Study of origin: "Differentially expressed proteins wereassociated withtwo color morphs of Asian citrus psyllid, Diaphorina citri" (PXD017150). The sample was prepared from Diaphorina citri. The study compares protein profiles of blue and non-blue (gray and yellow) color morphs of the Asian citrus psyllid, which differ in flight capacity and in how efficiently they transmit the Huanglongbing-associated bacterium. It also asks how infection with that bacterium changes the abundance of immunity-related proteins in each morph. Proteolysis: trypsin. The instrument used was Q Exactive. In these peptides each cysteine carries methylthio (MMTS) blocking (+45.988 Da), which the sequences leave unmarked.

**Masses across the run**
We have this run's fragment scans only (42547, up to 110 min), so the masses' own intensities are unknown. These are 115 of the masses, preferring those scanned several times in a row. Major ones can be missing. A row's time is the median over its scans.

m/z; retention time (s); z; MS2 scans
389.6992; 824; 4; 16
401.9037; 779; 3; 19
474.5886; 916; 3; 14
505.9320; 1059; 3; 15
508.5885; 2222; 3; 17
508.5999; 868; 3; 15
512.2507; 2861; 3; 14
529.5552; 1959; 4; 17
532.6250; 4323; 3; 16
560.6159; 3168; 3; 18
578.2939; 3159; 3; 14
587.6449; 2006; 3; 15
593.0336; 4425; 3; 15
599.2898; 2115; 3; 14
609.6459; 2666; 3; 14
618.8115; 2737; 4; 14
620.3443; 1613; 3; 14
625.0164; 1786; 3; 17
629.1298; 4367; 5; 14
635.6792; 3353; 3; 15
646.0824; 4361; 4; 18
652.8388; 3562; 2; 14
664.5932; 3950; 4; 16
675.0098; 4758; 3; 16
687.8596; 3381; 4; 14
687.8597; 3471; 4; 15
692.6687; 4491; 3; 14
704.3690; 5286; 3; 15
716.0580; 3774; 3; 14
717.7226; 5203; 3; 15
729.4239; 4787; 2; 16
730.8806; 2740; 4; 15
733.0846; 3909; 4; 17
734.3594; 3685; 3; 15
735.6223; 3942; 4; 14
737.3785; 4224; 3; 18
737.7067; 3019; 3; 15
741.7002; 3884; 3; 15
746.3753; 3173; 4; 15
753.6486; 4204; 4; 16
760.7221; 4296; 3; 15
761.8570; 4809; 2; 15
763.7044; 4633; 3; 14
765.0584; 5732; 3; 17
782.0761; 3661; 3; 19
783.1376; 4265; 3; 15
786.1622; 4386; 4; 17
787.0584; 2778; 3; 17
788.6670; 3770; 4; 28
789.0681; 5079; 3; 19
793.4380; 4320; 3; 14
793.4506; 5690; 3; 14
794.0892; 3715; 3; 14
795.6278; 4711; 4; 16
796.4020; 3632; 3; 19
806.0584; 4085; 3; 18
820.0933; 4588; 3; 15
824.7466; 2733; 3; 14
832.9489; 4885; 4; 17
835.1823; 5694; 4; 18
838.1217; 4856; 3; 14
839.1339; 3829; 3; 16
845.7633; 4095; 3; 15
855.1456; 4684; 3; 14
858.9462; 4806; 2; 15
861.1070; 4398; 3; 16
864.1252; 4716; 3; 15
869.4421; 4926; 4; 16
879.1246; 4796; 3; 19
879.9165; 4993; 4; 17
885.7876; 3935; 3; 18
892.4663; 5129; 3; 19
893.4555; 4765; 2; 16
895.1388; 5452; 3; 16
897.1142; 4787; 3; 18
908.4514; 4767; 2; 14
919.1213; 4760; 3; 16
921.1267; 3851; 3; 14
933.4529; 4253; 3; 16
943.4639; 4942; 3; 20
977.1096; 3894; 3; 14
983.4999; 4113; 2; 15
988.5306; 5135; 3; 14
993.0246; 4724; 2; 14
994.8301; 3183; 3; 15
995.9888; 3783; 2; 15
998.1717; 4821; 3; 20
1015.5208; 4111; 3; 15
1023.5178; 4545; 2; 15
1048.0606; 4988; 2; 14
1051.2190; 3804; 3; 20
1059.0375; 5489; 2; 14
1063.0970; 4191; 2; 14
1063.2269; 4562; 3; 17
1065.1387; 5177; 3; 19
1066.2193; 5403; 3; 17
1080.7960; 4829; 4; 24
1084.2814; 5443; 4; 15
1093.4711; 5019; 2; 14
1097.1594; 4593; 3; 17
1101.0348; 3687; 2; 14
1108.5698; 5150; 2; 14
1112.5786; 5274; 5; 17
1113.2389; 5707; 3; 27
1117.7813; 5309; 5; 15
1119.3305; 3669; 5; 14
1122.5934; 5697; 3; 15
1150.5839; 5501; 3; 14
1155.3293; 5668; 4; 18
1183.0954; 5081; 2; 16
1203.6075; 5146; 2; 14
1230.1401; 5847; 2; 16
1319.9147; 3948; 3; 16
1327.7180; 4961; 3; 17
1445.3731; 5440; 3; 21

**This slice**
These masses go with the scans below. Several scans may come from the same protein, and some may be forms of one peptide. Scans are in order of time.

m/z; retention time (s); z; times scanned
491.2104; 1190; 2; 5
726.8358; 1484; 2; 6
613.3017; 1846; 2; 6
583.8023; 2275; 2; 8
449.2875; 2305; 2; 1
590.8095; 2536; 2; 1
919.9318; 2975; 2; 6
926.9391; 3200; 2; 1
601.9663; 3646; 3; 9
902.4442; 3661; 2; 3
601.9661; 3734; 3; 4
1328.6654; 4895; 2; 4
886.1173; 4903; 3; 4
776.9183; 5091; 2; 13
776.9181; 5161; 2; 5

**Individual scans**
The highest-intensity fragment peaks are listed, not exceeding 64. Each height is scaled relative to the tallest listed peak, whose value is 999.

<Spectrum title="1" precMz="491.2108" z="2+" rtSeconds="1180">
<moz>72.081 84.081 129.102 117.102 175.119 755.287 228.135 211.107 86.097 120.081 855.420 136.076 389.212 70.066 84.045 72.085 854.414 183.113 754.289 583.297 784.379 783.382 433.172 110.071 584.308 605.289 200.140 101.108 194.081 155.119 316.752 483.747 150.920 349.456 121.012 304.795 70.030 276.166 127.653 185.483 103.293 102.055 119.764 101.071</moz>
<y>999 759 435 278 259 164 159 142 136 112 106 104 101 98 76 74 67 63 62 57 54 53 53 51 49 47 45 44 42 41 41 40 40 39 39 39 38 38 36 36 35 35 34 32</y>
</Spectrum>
Hits:
* VQCTDVDR (0.99)
Source protein: Venom acid phosphatase Acph-1 isoform X1 (LOC103511891, A0A1S3D5S2)
Peak labels: 175.12 (y1), 389.21 (y3), 605.29 (y5), 754.29 (y6), 228.14 (b2), 211.11 (b2-NH3), 200.14 (a2), 72.08 (Imm-V), 84.05 (Imm-Q-NH3), 101.07 (Imm-Q)

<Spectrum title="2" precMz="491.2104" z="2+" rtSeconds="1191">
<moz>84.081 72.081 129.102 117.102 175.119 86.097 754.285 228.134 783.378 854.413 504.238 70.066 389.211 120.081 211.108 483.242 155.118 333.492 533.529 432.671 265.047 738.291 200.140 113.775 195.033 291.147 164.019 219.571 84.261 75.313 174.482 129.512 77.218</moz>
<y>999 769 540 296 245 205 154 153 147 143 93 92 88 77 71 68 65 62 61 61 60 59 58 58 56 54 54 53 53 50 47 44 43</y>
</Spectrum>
Same precursor as scan 1 and at about the same time. Recurring here: that scan's b2, y1, y3 and y6.
Hits:
* VQCTDVDR (0.99)
Source protein: Venom acid phosphatase Acph-1 isoform X1 (LOC103511891, A0A1S3D5S2)
Peak labels: 175.12 (y1), 389.21 (y3), 504.24 (y4), 754.29 (y6), 228.13 (b2), 432.67 (y7-H2O++), 211.11 (b2-NH3), 200.14 (a2), 72.08 (Imm-V)

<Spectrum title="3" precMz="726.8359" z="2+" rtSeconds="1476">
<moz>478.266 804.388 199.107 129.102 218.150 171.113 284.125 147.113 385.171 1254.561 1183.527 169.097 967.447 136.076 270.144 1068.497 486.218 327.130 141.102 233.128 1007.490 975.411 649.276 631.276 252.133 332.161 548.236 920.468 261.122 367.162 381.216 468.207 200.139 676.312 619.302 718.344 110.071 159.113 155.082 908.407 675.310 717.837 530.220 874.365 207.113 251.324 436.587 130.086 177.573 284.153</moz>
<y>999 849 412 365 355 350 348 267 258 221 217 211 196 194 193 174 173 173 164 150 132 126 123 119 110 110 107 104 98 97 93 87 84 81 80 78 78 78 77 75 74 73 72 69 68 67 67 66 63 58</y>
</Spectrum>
Hits:
* TPADTYPNDPYAK (0.99)
Source protein: Venom acid phosphatase Acph-1 isoform X1 (LOC103511891, A0A1S3D5S2)
Peak labels: 147.11 (y1), 218.15 (y2), 381.22 (y3), 478.27 (y4), 804.39 (y7), 967.45 (y8), 1068.50 (y9), 1183.53 (y10), 1254.56 (y11), 676.31 (y12++), 199.11 (b2), 270.14 (b3), 385.17 (b4), 486.22 (b5), 649.28 (b6), 975.41 (b9), 129.10 (y1-H2O), 130.09 (y1-NH3), 200.14 (y2-H2O), 252.13 (b3-H2O), 367.16 (b4-H2O), 468.21 (b5-H2O), 631.28 (b6-H2O), 171.11 (a2), 141.10 (internal PA-CO), 169.10 (internal PA), 233.13 (internal YP-CO), 261.12 (internal YP), 284.13 (internal PAD), 327.13 (internal PND), 332.16 (internal PYA), 548.24 (internal PADTY), 136.08 (Imm-Y)

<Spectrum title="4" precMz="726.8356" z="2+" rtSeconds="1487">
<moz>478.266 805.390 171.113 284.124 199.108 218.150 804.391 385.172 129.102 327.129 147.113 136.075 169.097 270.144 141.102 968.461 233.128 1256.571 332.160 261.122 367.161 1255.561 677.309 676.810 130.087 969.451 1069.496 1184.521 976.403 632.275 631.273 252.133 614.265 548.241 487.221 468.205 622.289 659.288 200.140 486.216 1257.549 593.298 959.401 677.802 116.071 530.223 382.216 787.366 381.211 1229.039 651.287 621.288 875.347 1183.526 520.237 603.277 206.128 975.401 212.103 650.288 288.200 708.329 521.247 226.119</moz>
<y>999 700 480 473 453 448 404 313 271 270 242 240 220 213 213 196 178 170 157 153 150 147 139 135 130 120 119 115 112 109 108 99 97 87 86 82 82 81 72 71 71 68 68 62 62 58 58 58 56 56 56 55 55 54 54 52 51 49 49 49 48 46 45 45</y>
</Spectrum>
The same precursor as scan 3 and at about the same time. Shared peaks include that scan's b5, b9, y1, y2, y3, y4, y7 and y10.
Hits:
* TPADTYPNDPYAK (0.99)
Source protein: Venom acid phosphatase Acph-1 isoform X1 (LOC103511891, A0A1S3D5S2)
Peak labels: 147.11 (y1), 218.15 (y2), 381.21 (y3), 478.27 (y4), 593.30 (y5), 804.39 (y7), 1183.53 (y10), 199.11 (b2), 270.14 (b3), 385.17 (b4), 486.22 (b5), 975.40 (b9), 129.10 (y1-H2O), 130.09 (y1-NH3), 200.14 (y2-H2O), 787.37 (y7-NH3), 252.13 (b3-H2O), 367.16 (b4-H2O), 468.21 (b5-H2O), 631.27 (b6-H2O), 171.11 (a2), 141.10 (internal PA-CO), 169.10 (internal PA), 212.10 (internal PN), 233.13 (internal YP-CO), 261.12 (internal YP), 284.12 (internal PAD), 327.13 (internal PND), 332.16 (internal PYA), 136.08 (Imm-Y)

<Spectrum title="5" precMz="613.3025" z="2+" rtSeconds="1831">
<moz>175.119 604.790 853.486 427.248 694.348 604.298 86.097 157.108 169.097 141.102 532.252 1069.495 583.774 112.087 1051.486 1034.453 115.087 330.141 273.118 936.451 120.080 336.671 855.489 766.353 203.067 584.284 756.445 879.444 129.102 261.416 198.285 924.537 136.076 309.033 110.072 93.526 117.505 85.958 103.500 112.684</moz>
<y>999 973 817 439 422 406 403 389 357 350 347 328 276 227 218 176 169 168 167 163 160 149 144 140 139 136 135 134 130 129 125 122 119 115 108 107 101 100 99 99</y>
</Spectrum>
Hits:
* RPYDSFLGDR (0.99)
Source protein: Venom acid phosphatase Acph-1 isoform X1 (LOC103511891, A0A1S3D5S2)
Peak labels: 175.12 (y1), 694.35 (y6), 1069.50 (y9), 532.25 (b4), 766.35 (b6), 879.44 (b7), 936.45 (b8), 1051.49 (b9), 157.11 (y1-H2O), 273.12 (y2-NH3), 330.14 (y3-NH3), 1034.45 (b9-NH3), 604.30 (precursor-H2O++), 604.79 (precursor-NH3++), 203.07 (internal DS), 86.10 (Imm-L/I), 112.09 (Imm-R-NH3), 120.08 (Imm-F), 136.08 (Imm-Y)

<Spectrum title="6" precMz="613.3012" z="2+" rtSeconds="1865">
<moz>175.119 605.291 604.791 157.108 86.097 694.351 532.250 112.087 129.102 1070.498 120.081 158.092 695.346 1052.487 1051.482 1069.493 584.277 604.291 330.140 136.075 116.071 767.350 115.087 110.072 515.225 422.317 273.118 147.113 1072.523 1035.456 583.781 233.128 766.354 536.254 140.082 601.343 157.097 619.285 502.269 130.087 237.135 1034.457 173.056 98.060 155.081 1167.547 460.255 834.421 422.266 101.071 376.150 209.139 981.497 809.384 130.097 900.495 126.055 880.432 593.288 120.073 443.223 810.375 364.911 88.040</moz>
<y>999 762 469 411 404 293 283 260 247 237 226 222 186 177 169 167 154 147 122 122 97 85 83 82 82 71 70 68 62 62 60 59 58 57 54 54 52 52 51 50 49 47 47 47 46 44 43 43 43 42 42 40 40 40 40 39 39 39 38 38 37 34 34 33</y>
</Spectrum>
The same precursor as scan 5. Recurring here: scan 5's b4, b6, b9, y1, y6 and y9.
Hits:
* RPYDSFLGDR (0.99)
Source protein: Venom acid phosphatase Acph-1 isoform X1 (LOC103511891, A0A1S3D5S2)
Peak labels: 175.12 (y1), 460.26 (y4), 694.35 (y6), 809.38 (y7), 1069.49 (y9), 532.25 (b4), 619.29 (b5), 766.35 (b6), 1051.48 (b9), 157.11 (y1-H2O), 158.09 (y1-NH3), 273.12 (y2-NH3), 330.14 (y3-NH3), 443.22 (y4-NH3), 237.14 (b2-NH3), 515.23 (b4-NH3), 1034.46 (b9-NH3), 604.29 (precursor-H2O++), 604.79 (precursor-NH3++), 173.06 (internal GD), 376.15 (internal PYD), 86.10 (Imm-L/I), 88.04 (Imm-D), 112.09 (Imm-R-NH3), 120.08 (Imm-F), 136.08 (Imm-Y), 1035.46 (b9-NH3 13C), 1052.49 (b9 13C)

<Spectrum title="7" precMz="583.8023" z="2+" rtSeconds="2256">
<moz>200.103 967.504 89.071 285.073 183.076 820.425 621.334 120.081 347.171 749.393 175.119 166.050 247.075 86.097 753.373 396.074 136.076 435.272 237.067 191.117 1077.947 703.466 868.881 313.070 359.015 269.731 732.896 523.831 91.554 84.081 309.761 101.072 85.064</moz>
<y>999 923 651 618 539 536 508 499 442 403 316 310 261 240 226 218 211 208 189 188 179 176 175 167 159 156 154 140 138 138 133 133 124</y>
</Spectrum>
Hits:
* AQFAQGEFLR (0.99)
Source protein: Venom acid phosphatase Acph-1 isoform X1 (LOC103511891, A0A1S3D5S2)
Peak labels: 175.12 (y1), 435.27 (y3), 621.33 (y5), 749.39 (y6), 820.43 (y7), 967.50 (y8), 200.10 (b2), 347.17 (b3), 183.08 (b2-NH3), 86.10 (Imm-L/I), 101.07 (Imm-Q), 120.08 (Imm-F)

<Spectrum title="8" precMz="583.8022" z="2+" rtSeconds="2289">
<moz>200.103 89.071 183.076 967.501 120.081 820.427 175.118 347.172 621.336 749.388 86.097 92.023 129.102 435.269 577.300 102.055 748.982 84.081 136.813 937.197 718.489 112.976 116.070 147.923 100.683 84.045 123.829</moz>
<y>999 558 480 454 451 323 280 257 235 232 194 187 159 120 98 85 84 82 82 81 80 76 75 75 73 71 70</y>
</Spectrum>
Same precursor as scan 7. Recurring here: scan 7's b2, b3, y1, y3, y5, y6, y7 and y8.
Hits:
* AQFAQGEFLR (0.99)
Source protein: Venom acid phosphatase Acph-1 isoform X1 (LOC103511891, A0A1S3D5S2)
Peak labels: 175.12 (y1), 435.27 (y3), 621.34 (y5), 749.39 (y6), 820.43 (y7), 967.50 (y8), 200.10 (b2), 347.17 (b3), 183.08 (b2-NH3), 84.05 (Imm-E-H2O), 86.10 (Imm-L/I), 102.06 (Imm-E), 120.08 (Imm-F)

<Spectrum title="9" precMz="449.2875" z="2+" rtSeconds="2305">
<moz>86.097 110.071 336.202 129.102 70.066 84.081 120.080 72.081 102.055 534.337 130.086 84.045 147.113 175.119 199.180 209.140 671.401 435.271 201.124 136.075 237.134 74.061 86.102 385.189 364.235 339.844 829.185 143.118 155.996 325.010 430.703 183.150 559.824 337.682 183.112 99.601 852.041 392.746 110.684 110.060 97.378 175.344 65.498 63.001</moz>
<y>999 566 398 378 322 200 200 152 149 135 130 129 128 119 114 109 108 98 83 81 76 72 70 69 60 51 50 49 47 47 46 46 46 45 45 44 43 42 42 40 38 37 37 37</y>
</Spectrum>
Hits:
* LIHVIFR (0.95)
Source protein: Venom acid phosphatase Acph-1 isoform X1 (LOC103511891, A0A1S3D5S2)
Peak labels: 175.12 (y1), 435.27 (y3), 534.34 (y4), 671.40 (y5), 336.20 (y5++), 392.75 (y6++), 364.24 (b3), 199.18 (a2), 209.14 (internal HV-CO), 237.13 (internal HV), 72.08 (Imm-V), 86.10 (Imm-L/I), 110.07 (Imm-H), 120.08 (Imm-F)

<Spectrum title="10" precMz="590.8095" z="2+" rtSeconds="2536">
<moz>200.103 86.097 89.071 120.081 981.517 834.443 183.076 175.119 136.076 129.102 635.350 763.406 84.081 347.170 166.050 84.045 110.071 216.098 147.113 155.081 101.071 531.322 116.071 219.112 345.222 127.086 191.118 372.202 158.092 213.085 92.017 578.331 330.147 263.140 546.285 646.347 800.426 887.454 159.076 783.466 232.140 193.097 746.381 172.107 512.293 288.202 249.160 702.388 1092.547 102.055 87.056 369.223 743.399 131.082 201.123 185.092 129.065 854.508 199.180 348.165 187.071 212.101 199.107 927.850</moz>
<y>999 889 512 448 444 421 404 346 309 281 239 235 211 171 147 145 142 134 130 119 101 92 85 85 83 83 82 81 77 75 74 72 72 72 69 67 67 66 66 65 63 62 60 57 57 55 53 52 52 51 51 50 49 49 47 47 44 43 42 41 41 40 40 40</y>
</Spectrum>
Compared with scan 7, the neutral mass is about 14.01 Da heavier. Recurring here: that scan's b2, b3 and y1. Moved by the same mass: that scan's y5 to 635.35, y6 to 763.41, y7 to 834.44, y8 to 981.52.
Hits:
* AQFAQGE[Methyl]FLR (0.85)
Source protein: Venom acid phosphatase Acph-1 isoform X1 (LOC103511891, A0A1S3D5S2)
Peak labels: 175.12 (y1), 288.20 (y2), 578.33 (y4), 635.35 (y5), 763.41 (y6), 834.44 (y7), 981.52 (y8), 200.10 (b2), 347.17 (b3), 158.09 (y1-NH3), 746.38 (y6-NH3), 1092.55 (y9-NH3), 546.29 (y9-H2O++), 183.08 (b2-NH3), 330.15 (b3-NH3), 172.11 (a2), 191.12 (internal FA-CO), 219.11 (internal FA), 84.05 (Imm-Q-NH3), 86.10 (Imm-L/I), 101.07 (Imm-Q), 120.08 (Imm-F)

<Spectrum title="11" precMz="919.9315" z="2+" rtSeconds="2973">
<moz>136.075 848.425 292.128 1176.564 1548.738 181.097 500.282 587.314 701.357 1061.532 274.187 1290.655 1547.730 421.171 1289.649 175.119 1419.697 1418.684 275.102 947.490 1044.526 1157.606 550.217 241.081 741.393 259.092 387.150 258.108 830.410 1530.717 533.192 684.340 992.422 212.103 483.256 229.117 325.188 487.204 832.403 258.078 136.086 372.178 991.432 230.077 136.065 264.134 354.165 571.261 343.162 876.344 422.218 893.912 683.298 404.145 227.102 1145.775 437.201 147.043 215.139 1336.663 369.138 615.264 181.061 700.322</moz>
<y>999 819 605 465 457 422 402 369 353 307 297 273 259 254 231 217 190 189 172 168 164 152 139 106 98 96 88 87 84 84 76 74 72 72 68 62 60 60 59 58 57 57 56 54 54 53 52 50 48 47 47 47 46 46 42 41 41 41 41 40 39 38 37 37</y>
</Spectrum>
Hits:
* YQEELDNVFNSPEVR (0.99)
Source protein: Venom acid phosphatase Acph-1 isoform X1 (LOC103511891, A0A1S3D5S2)
Peak labels: 175.12 (y1), 274.19 (y2), 500.28 (y4), 587.31 (y5), 701.36 (y6), 848.43 (y7), 947.49 (y8), 1061.53 (y9), 1176.56 (y10), 1289.65 (y11), 1418.68 (y12), 1547.73 (y13), 292.13 (b2), 421.17 (b3), 550.22 (b4), 991.43 (b8), 483.26 (y4-NH3), 830.41 (y7-H2O), 1530.72 (y13-NH3), 275.10 (b2-NH3), 404.15 (b3-NH3), 533.19 (b4-NH3), 264.13 (a2), 227.10 (internal PE), 229.12 (internal LD), 230.08 (internal DN), 241.08 (internal EE-H2O), 258.11 (internal QE), 259.09 (internal EE), 343.16 (internal LDN), 354.17 (internal EEL-H2O), 369.14 (internal QEE-H2O), 372.18 (internal EEL), 387.15 (internal QEE), 487.20 (internal EELD), 136.08 (Imm-Y), 1290.66 (y11 13C), 1419.70 (y12 13C), 1548.74 (y13 13C)

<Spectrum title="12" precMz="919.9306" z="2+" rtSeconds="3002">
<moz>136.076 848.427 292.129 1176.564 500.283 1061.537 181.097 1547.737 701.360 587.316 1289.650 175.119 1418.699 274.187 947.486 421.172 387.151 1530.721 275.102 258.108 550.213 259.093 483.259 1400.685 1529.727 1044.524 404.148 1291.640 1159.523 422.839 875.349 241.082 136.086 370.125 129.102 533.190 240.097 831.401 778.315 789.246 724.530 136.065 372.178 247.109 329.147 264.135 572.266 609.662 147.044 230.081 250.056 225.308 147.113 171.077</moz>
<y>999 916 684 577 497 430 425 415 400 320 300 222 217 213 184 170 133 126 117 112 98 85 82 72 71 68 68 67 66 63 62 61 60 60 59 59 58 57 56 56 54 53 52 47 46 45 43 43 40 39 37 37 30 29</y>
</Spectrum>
The same precursor as scan 11 and at about the same time. Shared peaks include scan 11's y6, y7, y8, y9, y10, y11, y12 and y13.
Hits:
* YQEELDNVFNSPEVR (0.99)
Source protein: Venom acid phosphatase Acph-1 isoform X1 (LOC103511891, A0A1S3D5S2)
Peak labels: 175.12 (y1), 274.19 (y2), 500.28 (y4), 587.32 (y5), 701.36 (y6), 848.43 (y7), 947.49 (y8), 1061.54 (y9), 1176.56 (y10), 1289.65 (y11), 1418.70 (y12), 1547.74 (y13), 292.13 (b2), 421.17 (b3), 550.21 (b4), 483.26 (y4-NH3), 831.40 (y7-NH3), 1400.69 (y12-H2O), 1529.73 (y13-H2O), 1530.72 (y13-NH3), 275.10 (b2-NH3), 404.15 (b3-NH3), 533.19 (b4-NH3), 875.35 (b7-NH3), 264.14 (a2), 240.10 (internal QE-H2O), 241.08 (internal EE-H2O), 258.11 (internal QE), 259.09 (internal EE), 329.15 (internal DNV), 372.18 (internal EEL), 387.15 (internal QEE), 136.08 (Imm-Y)

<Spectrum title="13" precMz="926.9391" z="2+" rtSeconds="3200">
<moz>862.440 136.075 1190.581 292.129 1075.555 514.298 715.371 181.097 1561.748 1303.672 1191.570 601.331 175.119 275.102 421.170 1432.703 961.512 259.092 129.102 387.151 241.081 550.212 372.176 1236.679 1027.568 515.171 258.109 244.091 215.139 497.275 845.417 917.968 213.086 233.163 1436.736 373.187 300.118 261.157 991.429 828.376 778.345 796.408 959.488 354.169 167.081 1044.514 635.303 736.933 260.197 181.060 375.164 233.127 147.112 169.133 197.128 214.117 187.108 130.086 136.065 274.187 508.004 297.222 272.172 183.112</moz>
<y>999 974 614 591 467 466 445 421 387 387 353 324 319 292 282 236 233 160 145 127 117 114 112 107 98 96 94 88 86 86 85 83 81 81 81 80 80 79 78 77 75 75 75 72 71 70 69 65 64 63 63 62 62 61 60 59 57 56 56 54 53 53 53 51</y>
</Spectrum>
Against scan 11, this peptide measures about 14.02 Da heavier. Shared peaks include scan 11's b2, b3, b4, b8, y1 and y2. Shifted by that mass: that scan's y4 to 514.30, y5 to 601.33, y6 to 715.37, y7 to 862.44, y8 to 961.51.
Hits:
* YQEELDNVFNSPE[Methyl]VR (0.90)
Source protein: Venom acid phosphatase Acph-1 isoform X1 (LOC103511891, A0A1S3D5S2)
Peak labels: 175.12 (y1), 274.19 (y2), 514.30 (y4), 601.33 (y5), 715.37 (y6), 862.44 (y7), 961.51 (y8), 1075.56 (y9), 1190.58 (y10), 1303.67 (y11), 1432.70 (y12), 1561.75 (y13), 845.42 (y14++), 292.13 (b2), 421.17 (b3), 550.21 (b4), 991.43 (b8), 497.28 (y4-NH3), 275.10 (b2-NH3), 214.12 (internal NV), 241.08 (internal EE-H2O), 258.11 (internal QE), 259.09 (internal EE), 354.17 (internal EEL-H2O), 372.18 (internal EEL), 387.15 (internal QEE), 136.08 (Imm-Y)

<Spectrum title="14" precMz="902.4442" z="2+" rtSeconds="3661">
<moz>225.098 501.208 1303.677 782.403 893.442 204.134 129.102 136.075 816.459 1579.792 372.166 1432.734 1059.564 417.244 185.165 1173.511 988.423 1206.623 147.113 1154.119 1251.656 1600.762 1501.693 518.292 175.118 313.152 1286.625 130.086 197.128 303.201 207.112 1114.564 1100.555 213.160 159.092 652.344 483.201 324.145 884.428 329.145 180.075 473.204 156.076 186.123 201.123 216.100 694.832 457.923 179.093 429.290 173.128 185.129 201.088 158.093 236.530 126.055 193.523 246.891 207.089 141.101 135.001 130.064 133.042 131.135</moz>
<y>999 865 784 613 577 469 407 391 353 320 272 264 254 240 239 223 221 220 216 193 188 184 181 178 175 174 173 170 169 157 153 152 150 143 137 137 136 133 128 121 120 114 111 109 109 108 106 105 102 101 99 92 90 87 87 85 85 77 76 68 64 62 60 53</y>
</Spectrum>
Hits:
* HSFEPFGWGQLTNVGK (0.99)
Source protein: Venom acid phosphatase Acph-1 isoform X1 (LOC103511891, A0A1S3D5S2)
Peak labels: 147.11 (y1), 204.13 (y2), 303.20 (y3), 417.24 (y4), 518.29 (y5), 816.46 (y8), 1059.56 (y10), 1206.62 (y11), 1303.68 (y12), 652.34 (y12++), 1432.73 (y13), 1579.79 (y14), 225.10 (b2), 372.17 (b3), 501.21 (b4), 988.42 (b8), 1173.51 (b10), 1501.69 (b13), 1600.76 (b14), 129.10 (y1-H2O), 130.09 (y1-NH3), 186.12 (y2-H2O), 207.09 (b2-H2O), 483.20 (b4-H2O), 893.44 (precursor-H2O++), 216.10 (internal TN), 159.09 (Imm-W)

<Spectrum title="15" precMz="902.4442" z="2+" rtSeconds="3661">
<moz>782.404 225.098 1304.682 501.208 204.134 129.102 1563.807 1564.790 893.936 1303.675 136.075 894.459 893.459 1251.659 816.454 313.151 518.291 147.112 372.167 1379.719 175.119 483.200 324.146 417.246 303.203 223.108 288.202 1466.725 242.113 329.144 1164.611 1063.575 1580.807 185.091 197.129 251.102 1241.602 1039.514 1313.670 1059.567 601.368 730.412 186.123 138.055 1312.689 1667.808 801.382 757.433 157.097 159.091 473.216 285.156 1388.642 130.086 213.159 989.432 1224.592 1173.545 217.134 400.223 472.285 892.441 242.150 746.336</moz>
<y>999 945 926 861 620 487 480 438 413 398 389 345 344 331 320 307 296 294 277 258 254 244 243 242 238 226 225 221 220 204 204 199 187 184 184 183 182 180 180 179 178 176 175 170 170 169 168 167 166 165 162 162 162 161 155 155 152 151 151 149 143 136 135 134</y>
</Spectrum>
Same precursor as scan 14 and at about the same time. Recurring here: that scan's y1, y2, y3, y4, y5, y8, y10 and y12.
Hits:
* HSFEPFGWGQLTNVGK (0.99)
Source protein: Venom acid phosphatase Acph-1 isoform X1 (LOC103511891, A0A1S3D5S2)
Peak labels: 147.11 (y1), 204.13 (y2), 303.20 (y3), 417.25 (y4), 518.29 (y5), 816.45 (y8), 1059.57 (y10), 1303.68 (y12), 225.10 (b2), 372.17 (b3), 501.21 (b4), 129.10 (y1-H2O), 130.09 (y1-NH3), 186.12 (y2-H2O), 400.22 (y4-NH3), 483.20 (b4-H2O), 473.22 (a4), 893.94 (precursor-NH3++), 159.09 (Imm-W)

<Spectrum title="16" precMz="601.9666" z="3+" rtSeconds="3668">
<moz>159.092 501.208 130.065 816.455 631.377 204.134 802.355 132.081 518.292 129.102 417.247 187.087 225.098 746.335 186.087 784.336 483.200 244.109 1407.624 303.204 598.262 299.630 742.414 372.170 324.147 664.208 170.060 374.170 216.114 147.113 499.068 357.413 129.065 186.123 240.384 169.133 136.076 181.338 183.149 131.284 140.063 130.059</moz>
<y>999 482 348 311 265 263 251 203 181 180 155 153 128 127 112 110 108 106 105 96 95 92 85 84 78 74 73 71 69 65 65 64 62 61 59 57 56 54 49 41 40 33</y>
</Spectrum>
The same neutral mass as scan 14, in a different charge state and at about the same time. Shared peaks include that scan's b3, b4, y1, y2, y3, y4, y5 and y8.
Hits:
* HSFEPFGWGQLTNVGK (0.99)
Source protein: Venom acid phosphatase Acph-1 isoform X1 (LOC103511891, A0A1S3D5S2)
Peak labels: 147.11 (y1), 204.13 (y2), 303.20 (y3), 417.25 (y4), 518.29 (y5), 631.38 (y6), 816.46 (y8), 225.10 (b2), 372.17 (b3), 501.21 (b4), 598.26 (b5), 299.63 (b5++), 802.36 (b7), 129.10 (y1-H2O), 186.12 (y2-H2O), 742.41 (y7-NH3), 483.20 (b4-H2O), 784.34 (b7-H2O), 186.09 (internal GQ), 216.11 (internal GW-CO), 244.11 (internal GW), 374.17 (internal FEP), 159.09 (Imm-W)

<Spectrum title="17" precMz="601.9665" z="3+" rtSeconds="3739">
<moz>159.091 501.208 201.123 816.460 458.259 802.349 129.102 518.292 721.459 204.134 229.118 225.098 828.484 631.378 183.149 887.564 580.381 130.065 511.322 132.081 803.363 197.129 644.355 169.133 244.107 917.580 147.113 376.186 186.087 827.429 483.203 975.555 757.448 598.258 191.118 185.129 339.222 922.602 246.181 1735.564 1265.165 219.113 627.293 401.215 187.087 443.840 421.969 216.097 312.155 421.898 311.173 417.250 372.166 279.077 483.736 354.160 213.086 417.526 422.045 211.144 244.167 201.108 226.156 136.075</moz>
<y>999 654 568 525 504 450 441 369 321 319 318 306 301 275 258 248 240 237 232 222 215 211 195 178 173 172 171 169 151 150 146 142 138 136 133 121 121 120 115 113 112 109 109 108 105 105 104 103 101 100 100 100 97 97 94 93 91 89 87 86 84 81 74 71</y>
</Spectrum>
The same precursor as scan 16. The peaks in common include that scan's b5, b7, y1, y2, y4, y5, y6 and y8.
Hits:
* HSFEPFGWGQLTNVGK (0.99)
Source protein: Venom acid phosphatase Acph-1 isoform X1 (LOC103511891, A0A1S3D5S2)
Peak labels: 147.11 (y1), 204.13 (y2), 417.25 (y4), 518.29 (y5), 631.38 (y6), 816.46 (y8), 225.10 (b2), 372.17 (b3), 501.21 (b4), 598.26 (b5), 802.35 (b7), 129.10 (y1-H2O), 354.16 (b3-H2O), 483.20 (b4-H2O), 159.09 (Imm-W)

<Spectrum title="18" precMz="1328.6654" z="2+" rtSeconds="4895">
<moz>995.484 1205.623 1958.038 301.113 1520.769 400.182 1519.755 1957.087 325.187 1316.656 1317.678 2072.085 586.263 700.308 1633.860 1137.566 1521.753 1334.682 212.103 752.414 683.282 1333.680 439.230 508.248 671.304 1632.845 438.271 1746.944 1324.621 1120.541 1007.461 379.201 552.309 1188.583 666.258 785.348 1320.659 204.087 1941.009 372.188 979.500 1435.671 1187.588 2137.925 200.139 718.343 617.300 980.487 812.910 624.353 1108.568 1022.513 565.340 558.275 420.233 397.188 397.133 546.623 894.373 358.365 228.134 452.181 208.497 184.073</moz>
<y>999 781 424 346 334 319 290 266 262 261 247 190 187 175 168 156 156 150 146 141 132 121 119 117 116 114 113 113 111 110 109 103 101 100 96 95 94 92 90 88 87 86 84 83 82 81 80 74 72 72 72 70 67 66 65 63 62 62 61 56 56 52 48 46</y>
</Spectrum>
Hits:
* GDQVWNPNLLWQPIPLNYETMK (0.99)
Source protein: Venom acid phosphatase Acph-1 isoform X1 (LOC103511891, A0A1S3D5S2)
Peak labels: 379.20 (y3), 508.25 (y4), 671.30 (y5), 785.35 (y6), 995.48 (y8), 1108.57 (y9), 1205.62 (y10), 1333.68 (y11), 1519.76 (y12), 1632.85 (y13), 301.11 (b3), 400.18 (b4), 586.26 (b5), 700.31 (b6), 1137.57 (b10), 1316.66 (y11-NH3), 683.28 (b6-NH3), 894.37 (b8-NH3), 1007.46 (b9-NH3), 1120.54 (b10-NH3), 372.19 (a4), 200.14 (internal QV-CO), 212.10 (internal NP), 228.13 (internal QV), 325.19 (internal PNL), 438.27 (internal PNLL), 439.23 (internal NPNL), 624.35 (internal PNLLW), 718.34 (internal PLNYET), 1334.68 (y11 13C), 1520.77 (y12 13C), 1633.86 (y13 13C)

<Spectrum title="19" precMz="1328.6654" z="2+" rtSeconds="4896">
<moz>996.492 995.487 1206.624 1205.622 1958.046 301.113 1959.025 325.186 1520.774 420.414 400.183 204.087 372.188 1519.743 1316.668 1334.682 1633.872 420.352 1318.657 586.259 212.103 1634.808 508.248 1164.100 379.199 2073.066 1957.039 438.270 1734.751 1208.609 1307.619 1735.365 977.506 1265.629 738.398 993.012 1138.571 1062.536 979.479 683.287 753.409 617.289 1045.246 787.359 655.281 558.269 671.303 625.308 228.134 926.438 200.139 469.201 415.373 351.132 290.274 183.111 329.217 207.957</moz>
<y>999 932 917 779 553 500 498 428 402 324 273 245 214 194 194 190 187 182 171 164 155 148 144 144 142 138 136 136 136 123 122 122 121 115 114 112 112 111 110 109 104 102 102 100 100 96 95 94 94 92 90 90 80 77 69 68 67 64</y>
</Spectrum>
The same precursor as scan 18 and at about the same time. Shared peaks include that scan's b4, b5, y3, y4, y5, y8, y10 and y12.
Hits:
* GDQVWNPNLLWQPIPLNYETMK (0.90)
Source protein: Venom acid phosphatase Acph-1 isoform X1 (LOC103511891, A0A1S3D5S2)
Peak labels: 379.20 (y3), 508.25 (y4), 671.30 (y5), 995.49 (y8), 1205.62 (y10), 1519.74 (y12), 1957.04 (y16), 301.11 (b3), 400.18 (b4), 586.26 (b5), 1316.67 (y11-NH3), 683.29 (b6-NH3), 372.19 (a4), 558.27 (a5), 325.19 (internal PNL), 438.27 (internal PNLL), 617.29 (internal PLNYE), 996.49 (y8 13C), 1206.62 (y10 13C)

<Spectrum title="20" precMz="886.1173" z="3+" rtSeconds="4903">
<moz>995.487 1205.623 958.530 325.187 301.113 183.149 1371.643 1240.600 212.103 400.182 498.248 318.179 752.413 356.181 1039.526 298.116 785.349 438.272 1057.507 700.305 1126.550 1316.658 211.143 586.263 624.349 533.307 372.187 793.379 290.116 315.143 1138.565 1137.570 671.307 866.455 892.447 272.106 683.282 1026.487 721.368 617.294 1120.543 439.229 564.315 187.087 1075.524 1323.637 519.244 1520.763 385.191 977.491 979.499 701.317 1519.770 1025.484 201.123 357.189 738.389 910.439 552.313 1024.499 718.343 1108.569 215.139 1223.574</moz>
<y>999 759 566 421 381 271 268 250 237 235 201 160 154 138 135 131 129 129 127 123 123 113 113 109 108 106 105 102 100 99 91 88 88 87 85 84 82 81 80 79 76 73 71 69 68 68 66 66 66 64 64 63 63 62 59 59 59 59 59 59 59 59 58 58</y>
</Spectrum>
The same neutral mass as scan 18, in a different charge state and at about the same time. Recurring here: that scan's b6, b10, y5, y6, y8, y9, y10 and y12.
Hits:
* GDQVWNPNLLWQPIPLNYETMK (0.98)
Source protein: Venom acid phosphatase Acph-1 isoform X1 (LOC103511891, A0A1S3D5S2)
Peak labels: 671.31 (y5), 785.35 (y6), 995.49 (y8), 498.25 (y8++), 1108.57 (y9), 1205.62 (y10), 1519.77 (y12), 301.11 (b3), 400.18 (b4), 586.26 (b5), 700.31 (b6), 1137.57 (b10), 1323.64 (b11), 1316.66 (y11-NH3), 683.28 (b6-NH3), 1120.54 (b10-NH3), 372.19 (a4), 325.19 (internal PNL), 438.27 (internal PNLL), 439.23 (internal NPNL), 617.29 (internal PLNYE), 624.35 (internal PNLLW), 718.34 (internal PLNYET), 752.41 (internal PNLLWQ), 1138.57 (b10 13C), 1520.76 (y12 13C)

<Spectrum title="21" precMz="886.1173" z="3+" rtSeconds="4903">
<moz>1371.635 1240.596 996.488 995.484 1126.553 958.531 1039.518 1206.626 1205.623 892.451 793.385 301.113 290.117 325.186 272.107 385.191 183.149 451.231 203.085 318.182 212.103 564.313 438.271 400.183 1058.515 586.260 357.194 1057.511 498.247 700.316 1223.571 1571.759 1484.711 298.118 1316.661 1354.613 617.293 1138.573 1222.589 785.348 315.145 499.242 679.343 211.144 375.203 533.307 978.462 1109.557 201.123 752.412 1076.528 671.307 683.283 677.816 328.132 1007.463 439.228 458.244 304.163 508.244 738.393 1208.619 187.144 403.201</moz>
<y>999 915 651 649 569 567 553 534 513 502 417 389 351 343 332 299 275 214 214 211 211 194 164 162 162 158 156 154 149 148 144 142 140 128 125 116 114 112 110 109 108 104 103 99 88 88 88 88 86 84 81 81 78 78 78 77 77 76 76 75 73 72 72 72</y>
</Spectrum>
The same precursor as scan 20 and at about the same time. Recurring here: that scan's b3, b4, b5, y5, y6, y8, y8++ and y10.
Hits:
* GDQVWNPNLLWQPIPLNYETMK (0.90)
Source protein: Venom acid phosphatase Acph-1 isoform X1 (LOC103511891, A0A1S3D5S2)
Peak labels: 508.24 (y4), 671.31 (y5), 785.35 (y6), 995.48 (y8), 498.25 (y8++), 1205.62 (y10), 301.11 (b3), 400.18 (b4), 586.26 (b5), 978.46 (y8-NH3), 1316.66 (y11-NH3), 683.28 (b6-NH3), 1007.46 (b9-NH3), 996.49 (y8 13C), 1206.63 (y10 13C)

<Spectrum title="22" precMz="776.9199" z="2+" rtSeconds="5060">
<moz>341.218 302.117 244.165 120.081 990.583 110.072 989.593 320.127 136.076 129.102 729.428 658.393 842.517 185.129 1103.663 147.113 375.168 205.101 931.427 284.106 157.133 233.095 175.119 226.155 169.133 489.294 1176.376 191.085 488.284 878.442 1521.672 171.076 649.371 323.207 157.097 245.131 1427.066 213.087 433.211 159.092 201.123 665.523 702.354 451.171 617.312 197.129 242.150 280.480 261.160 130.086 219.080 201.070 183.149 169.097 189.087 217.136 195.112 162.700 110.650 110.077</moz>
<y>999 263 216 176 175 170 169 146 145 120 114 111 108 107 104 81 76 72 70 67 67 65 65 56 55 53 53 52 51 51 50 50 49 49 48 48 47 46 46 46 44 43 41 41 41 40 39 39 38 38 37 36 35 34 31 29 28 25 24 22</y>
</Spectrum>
Hits:
* MSTMLFLAGLFPPK (0.99)
Source protein: Venom acid phosphatase Acph-1 isoform X1 (LOC103511891, A0A1S3D5S2)
Peak labels: 147.11 (y1), 244.17 (y2), 341.22 (y3), 488.28 (y4), 658.39 (y6), 729.43 (y7), 842.52 (y8), 219.08 (b2), 320.13 (b3), 451.17 (b4), 129.10 (y1-H2O), 130.09 (y1-NH3), 226.16 (y2-H2O), 323.21 (y3-H2O), 201.07 (b2-H2O), 302.12 (b3-H2O), 191.09 (a2), 157.13 (internal LA-CO), 171.08 (internal ST-H2O), 185.13 (internal LA), 189.09 (internal ST), 195.11 (internal PP), 205.10 (internal TM-CO), 217.14 (internal ML-CO), 233.10 (internal TM), 242.15 (internal LAG), 245.13 (internal ML), 261.16 (internal LF), 433.21 (internal STML), 120.08 (Imm-F)

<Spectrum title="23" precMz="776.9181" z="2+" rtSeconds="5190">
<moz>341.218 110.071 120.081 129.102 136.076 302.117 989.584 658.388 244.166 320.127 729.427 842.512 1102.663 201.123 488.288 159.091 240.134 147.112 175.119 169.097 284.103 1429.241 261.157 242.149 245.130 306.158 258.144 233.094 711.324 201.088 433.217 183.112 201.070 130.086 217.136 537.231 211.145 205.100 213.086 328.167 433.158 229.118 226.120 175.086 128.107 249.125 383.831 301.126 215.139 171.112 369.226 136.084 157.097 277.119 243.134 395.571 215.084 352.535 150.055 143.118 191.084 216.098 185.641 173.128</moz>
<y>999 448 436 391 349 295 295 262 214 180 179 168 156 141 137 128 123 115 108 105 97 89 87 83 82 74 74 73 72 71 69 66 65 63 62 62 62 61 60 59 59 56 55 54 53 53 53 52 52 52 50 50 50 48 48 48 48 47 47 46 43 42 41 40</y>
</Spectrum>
Same precursor as scan 22, but 2 min later. Shared peaks include scan 22's b3, y1, y2, y3, y4, y6, y7 and y8.
Hits:
* MSTMLFLAGLFPPK (0.99)
Source protein: Venom acid phosphatase Acph-1 isoform X1 (LOC103511891, A0A1S3D5S2)
Peak labels: 147.11 (y1), 244.17 (y2), 341.22 (y3), 488.29 (y4), 658.39 (y6), 729.43 (y7), 842.51 (y8), 989.58 (y9), 1102.66 (y10), 320.13 (b3), 711.32 (b6), 129.10 (y1-H2O), 130.09 (y1-NH3), 201.07 (b2-H2O), 302.12 (b3-H2O), 433.16 (b4-H2O), 191.08 (a2), 143.12 (internal GL-CO), 171.11 (internal GL), 205.10 (internal TM-CO), 215.08 (internal TM-H2O), 217.14 (internal ML-CO), 233.09 (internal TM), 242.15 (internal LAG), 245.13 (internal ML), 261.16 (internal LF), 120.08 (Imm-F)

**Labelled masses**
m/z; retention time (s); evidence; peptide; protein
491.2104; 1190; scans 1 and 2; VQCTDVDR; Venom acid phosphatase Acph-1 isoform X1 (A0A1S3D5S2)
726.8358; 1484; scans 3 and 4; TPADTYPNDPYAK; Venom acid phosphatase Acph-1 isoform X1 (A0A1S3D5S2)
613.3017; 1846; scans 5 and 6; RPYDSFLGDR; Venom acid phosphatase Acph-1 isoform X1 (A0A1S3D5S2)
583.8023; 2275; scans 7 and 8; AQFAQGEFLR; Venom acid phosphatase Acph-1 isoform X1 (A0A1S3D5S2)
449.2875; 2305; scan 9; LIHVIFR; Venom acid phosphatase Acph-1 isoform X1 (A0A1S3D5S2)
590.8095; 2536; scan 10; AQFAQGE[Methyl]FLR; Venom acid phosphatase Acph-1 isoform X1 (A0A1S3D5S2)
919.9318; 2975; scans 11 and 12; YQEELDNVFNSPEVR; Venom acid phosphatase Acph-1 isoform X1 (A0A1S3D5S2)
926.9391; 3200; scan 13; YQEELDNVFNSPE[Methyl]VR; Venom acid phosphatase Acph-1 isoform X1 (A0A1S3D5S2)
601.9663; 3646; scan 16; HSFEPFGWGQLTNVGK; Venom acid phosphatase Acph-1 isoform X1 (A0A1S3D5S2)
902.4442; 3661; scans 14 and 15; HSFEPFGWGQLTNVGK; Venom acid phosphatase Acph-1 isoform X1 (A0A1S3D5S2)
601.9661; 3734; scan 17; HSFEPFGWGQLTNVGK; Venom acid phosphatase Acph-1 isoform X1 (A0A1S3D5S2)
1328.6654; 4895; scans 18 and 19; GDQVWNPNLLWQPIPLNYETMK; Venom acid phosphatase Acph-1 isoform X1 (A0A1S3D5S2)
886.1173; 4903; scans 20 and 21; GDQVWNPNLLWQPIPLNYETMK; Venom acid phosphatase Acph-1 isoform X1 (A0A1S3D5S2)
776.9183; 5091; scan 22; MSTMLFLAGLFPPK; Venom acid phosphatase Acph-1 isoform X1 (A0A1S3D5S2)
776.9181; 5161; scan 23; MSTMLFLAGLFPPK; Venom acid phosphatase Acph-1 isoform X1 (A0A1S3D5S2)

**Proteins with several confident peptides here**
- Scans 1, 2, 3, 4, 5, 6, 7, 8, 9, 10, 11, 12, 13, 14, 15, 16, 17, 18, 19, 20, 21, 22 and 23: 9 peptides of Venom acid phosphatase Acph-1 isoform X1 (LOC103511891, A0A1S3D5S2). These scans cover residues 75-81, 86-114, 116-135, 143-150, 153-188 and 202-216 of its 423 residues.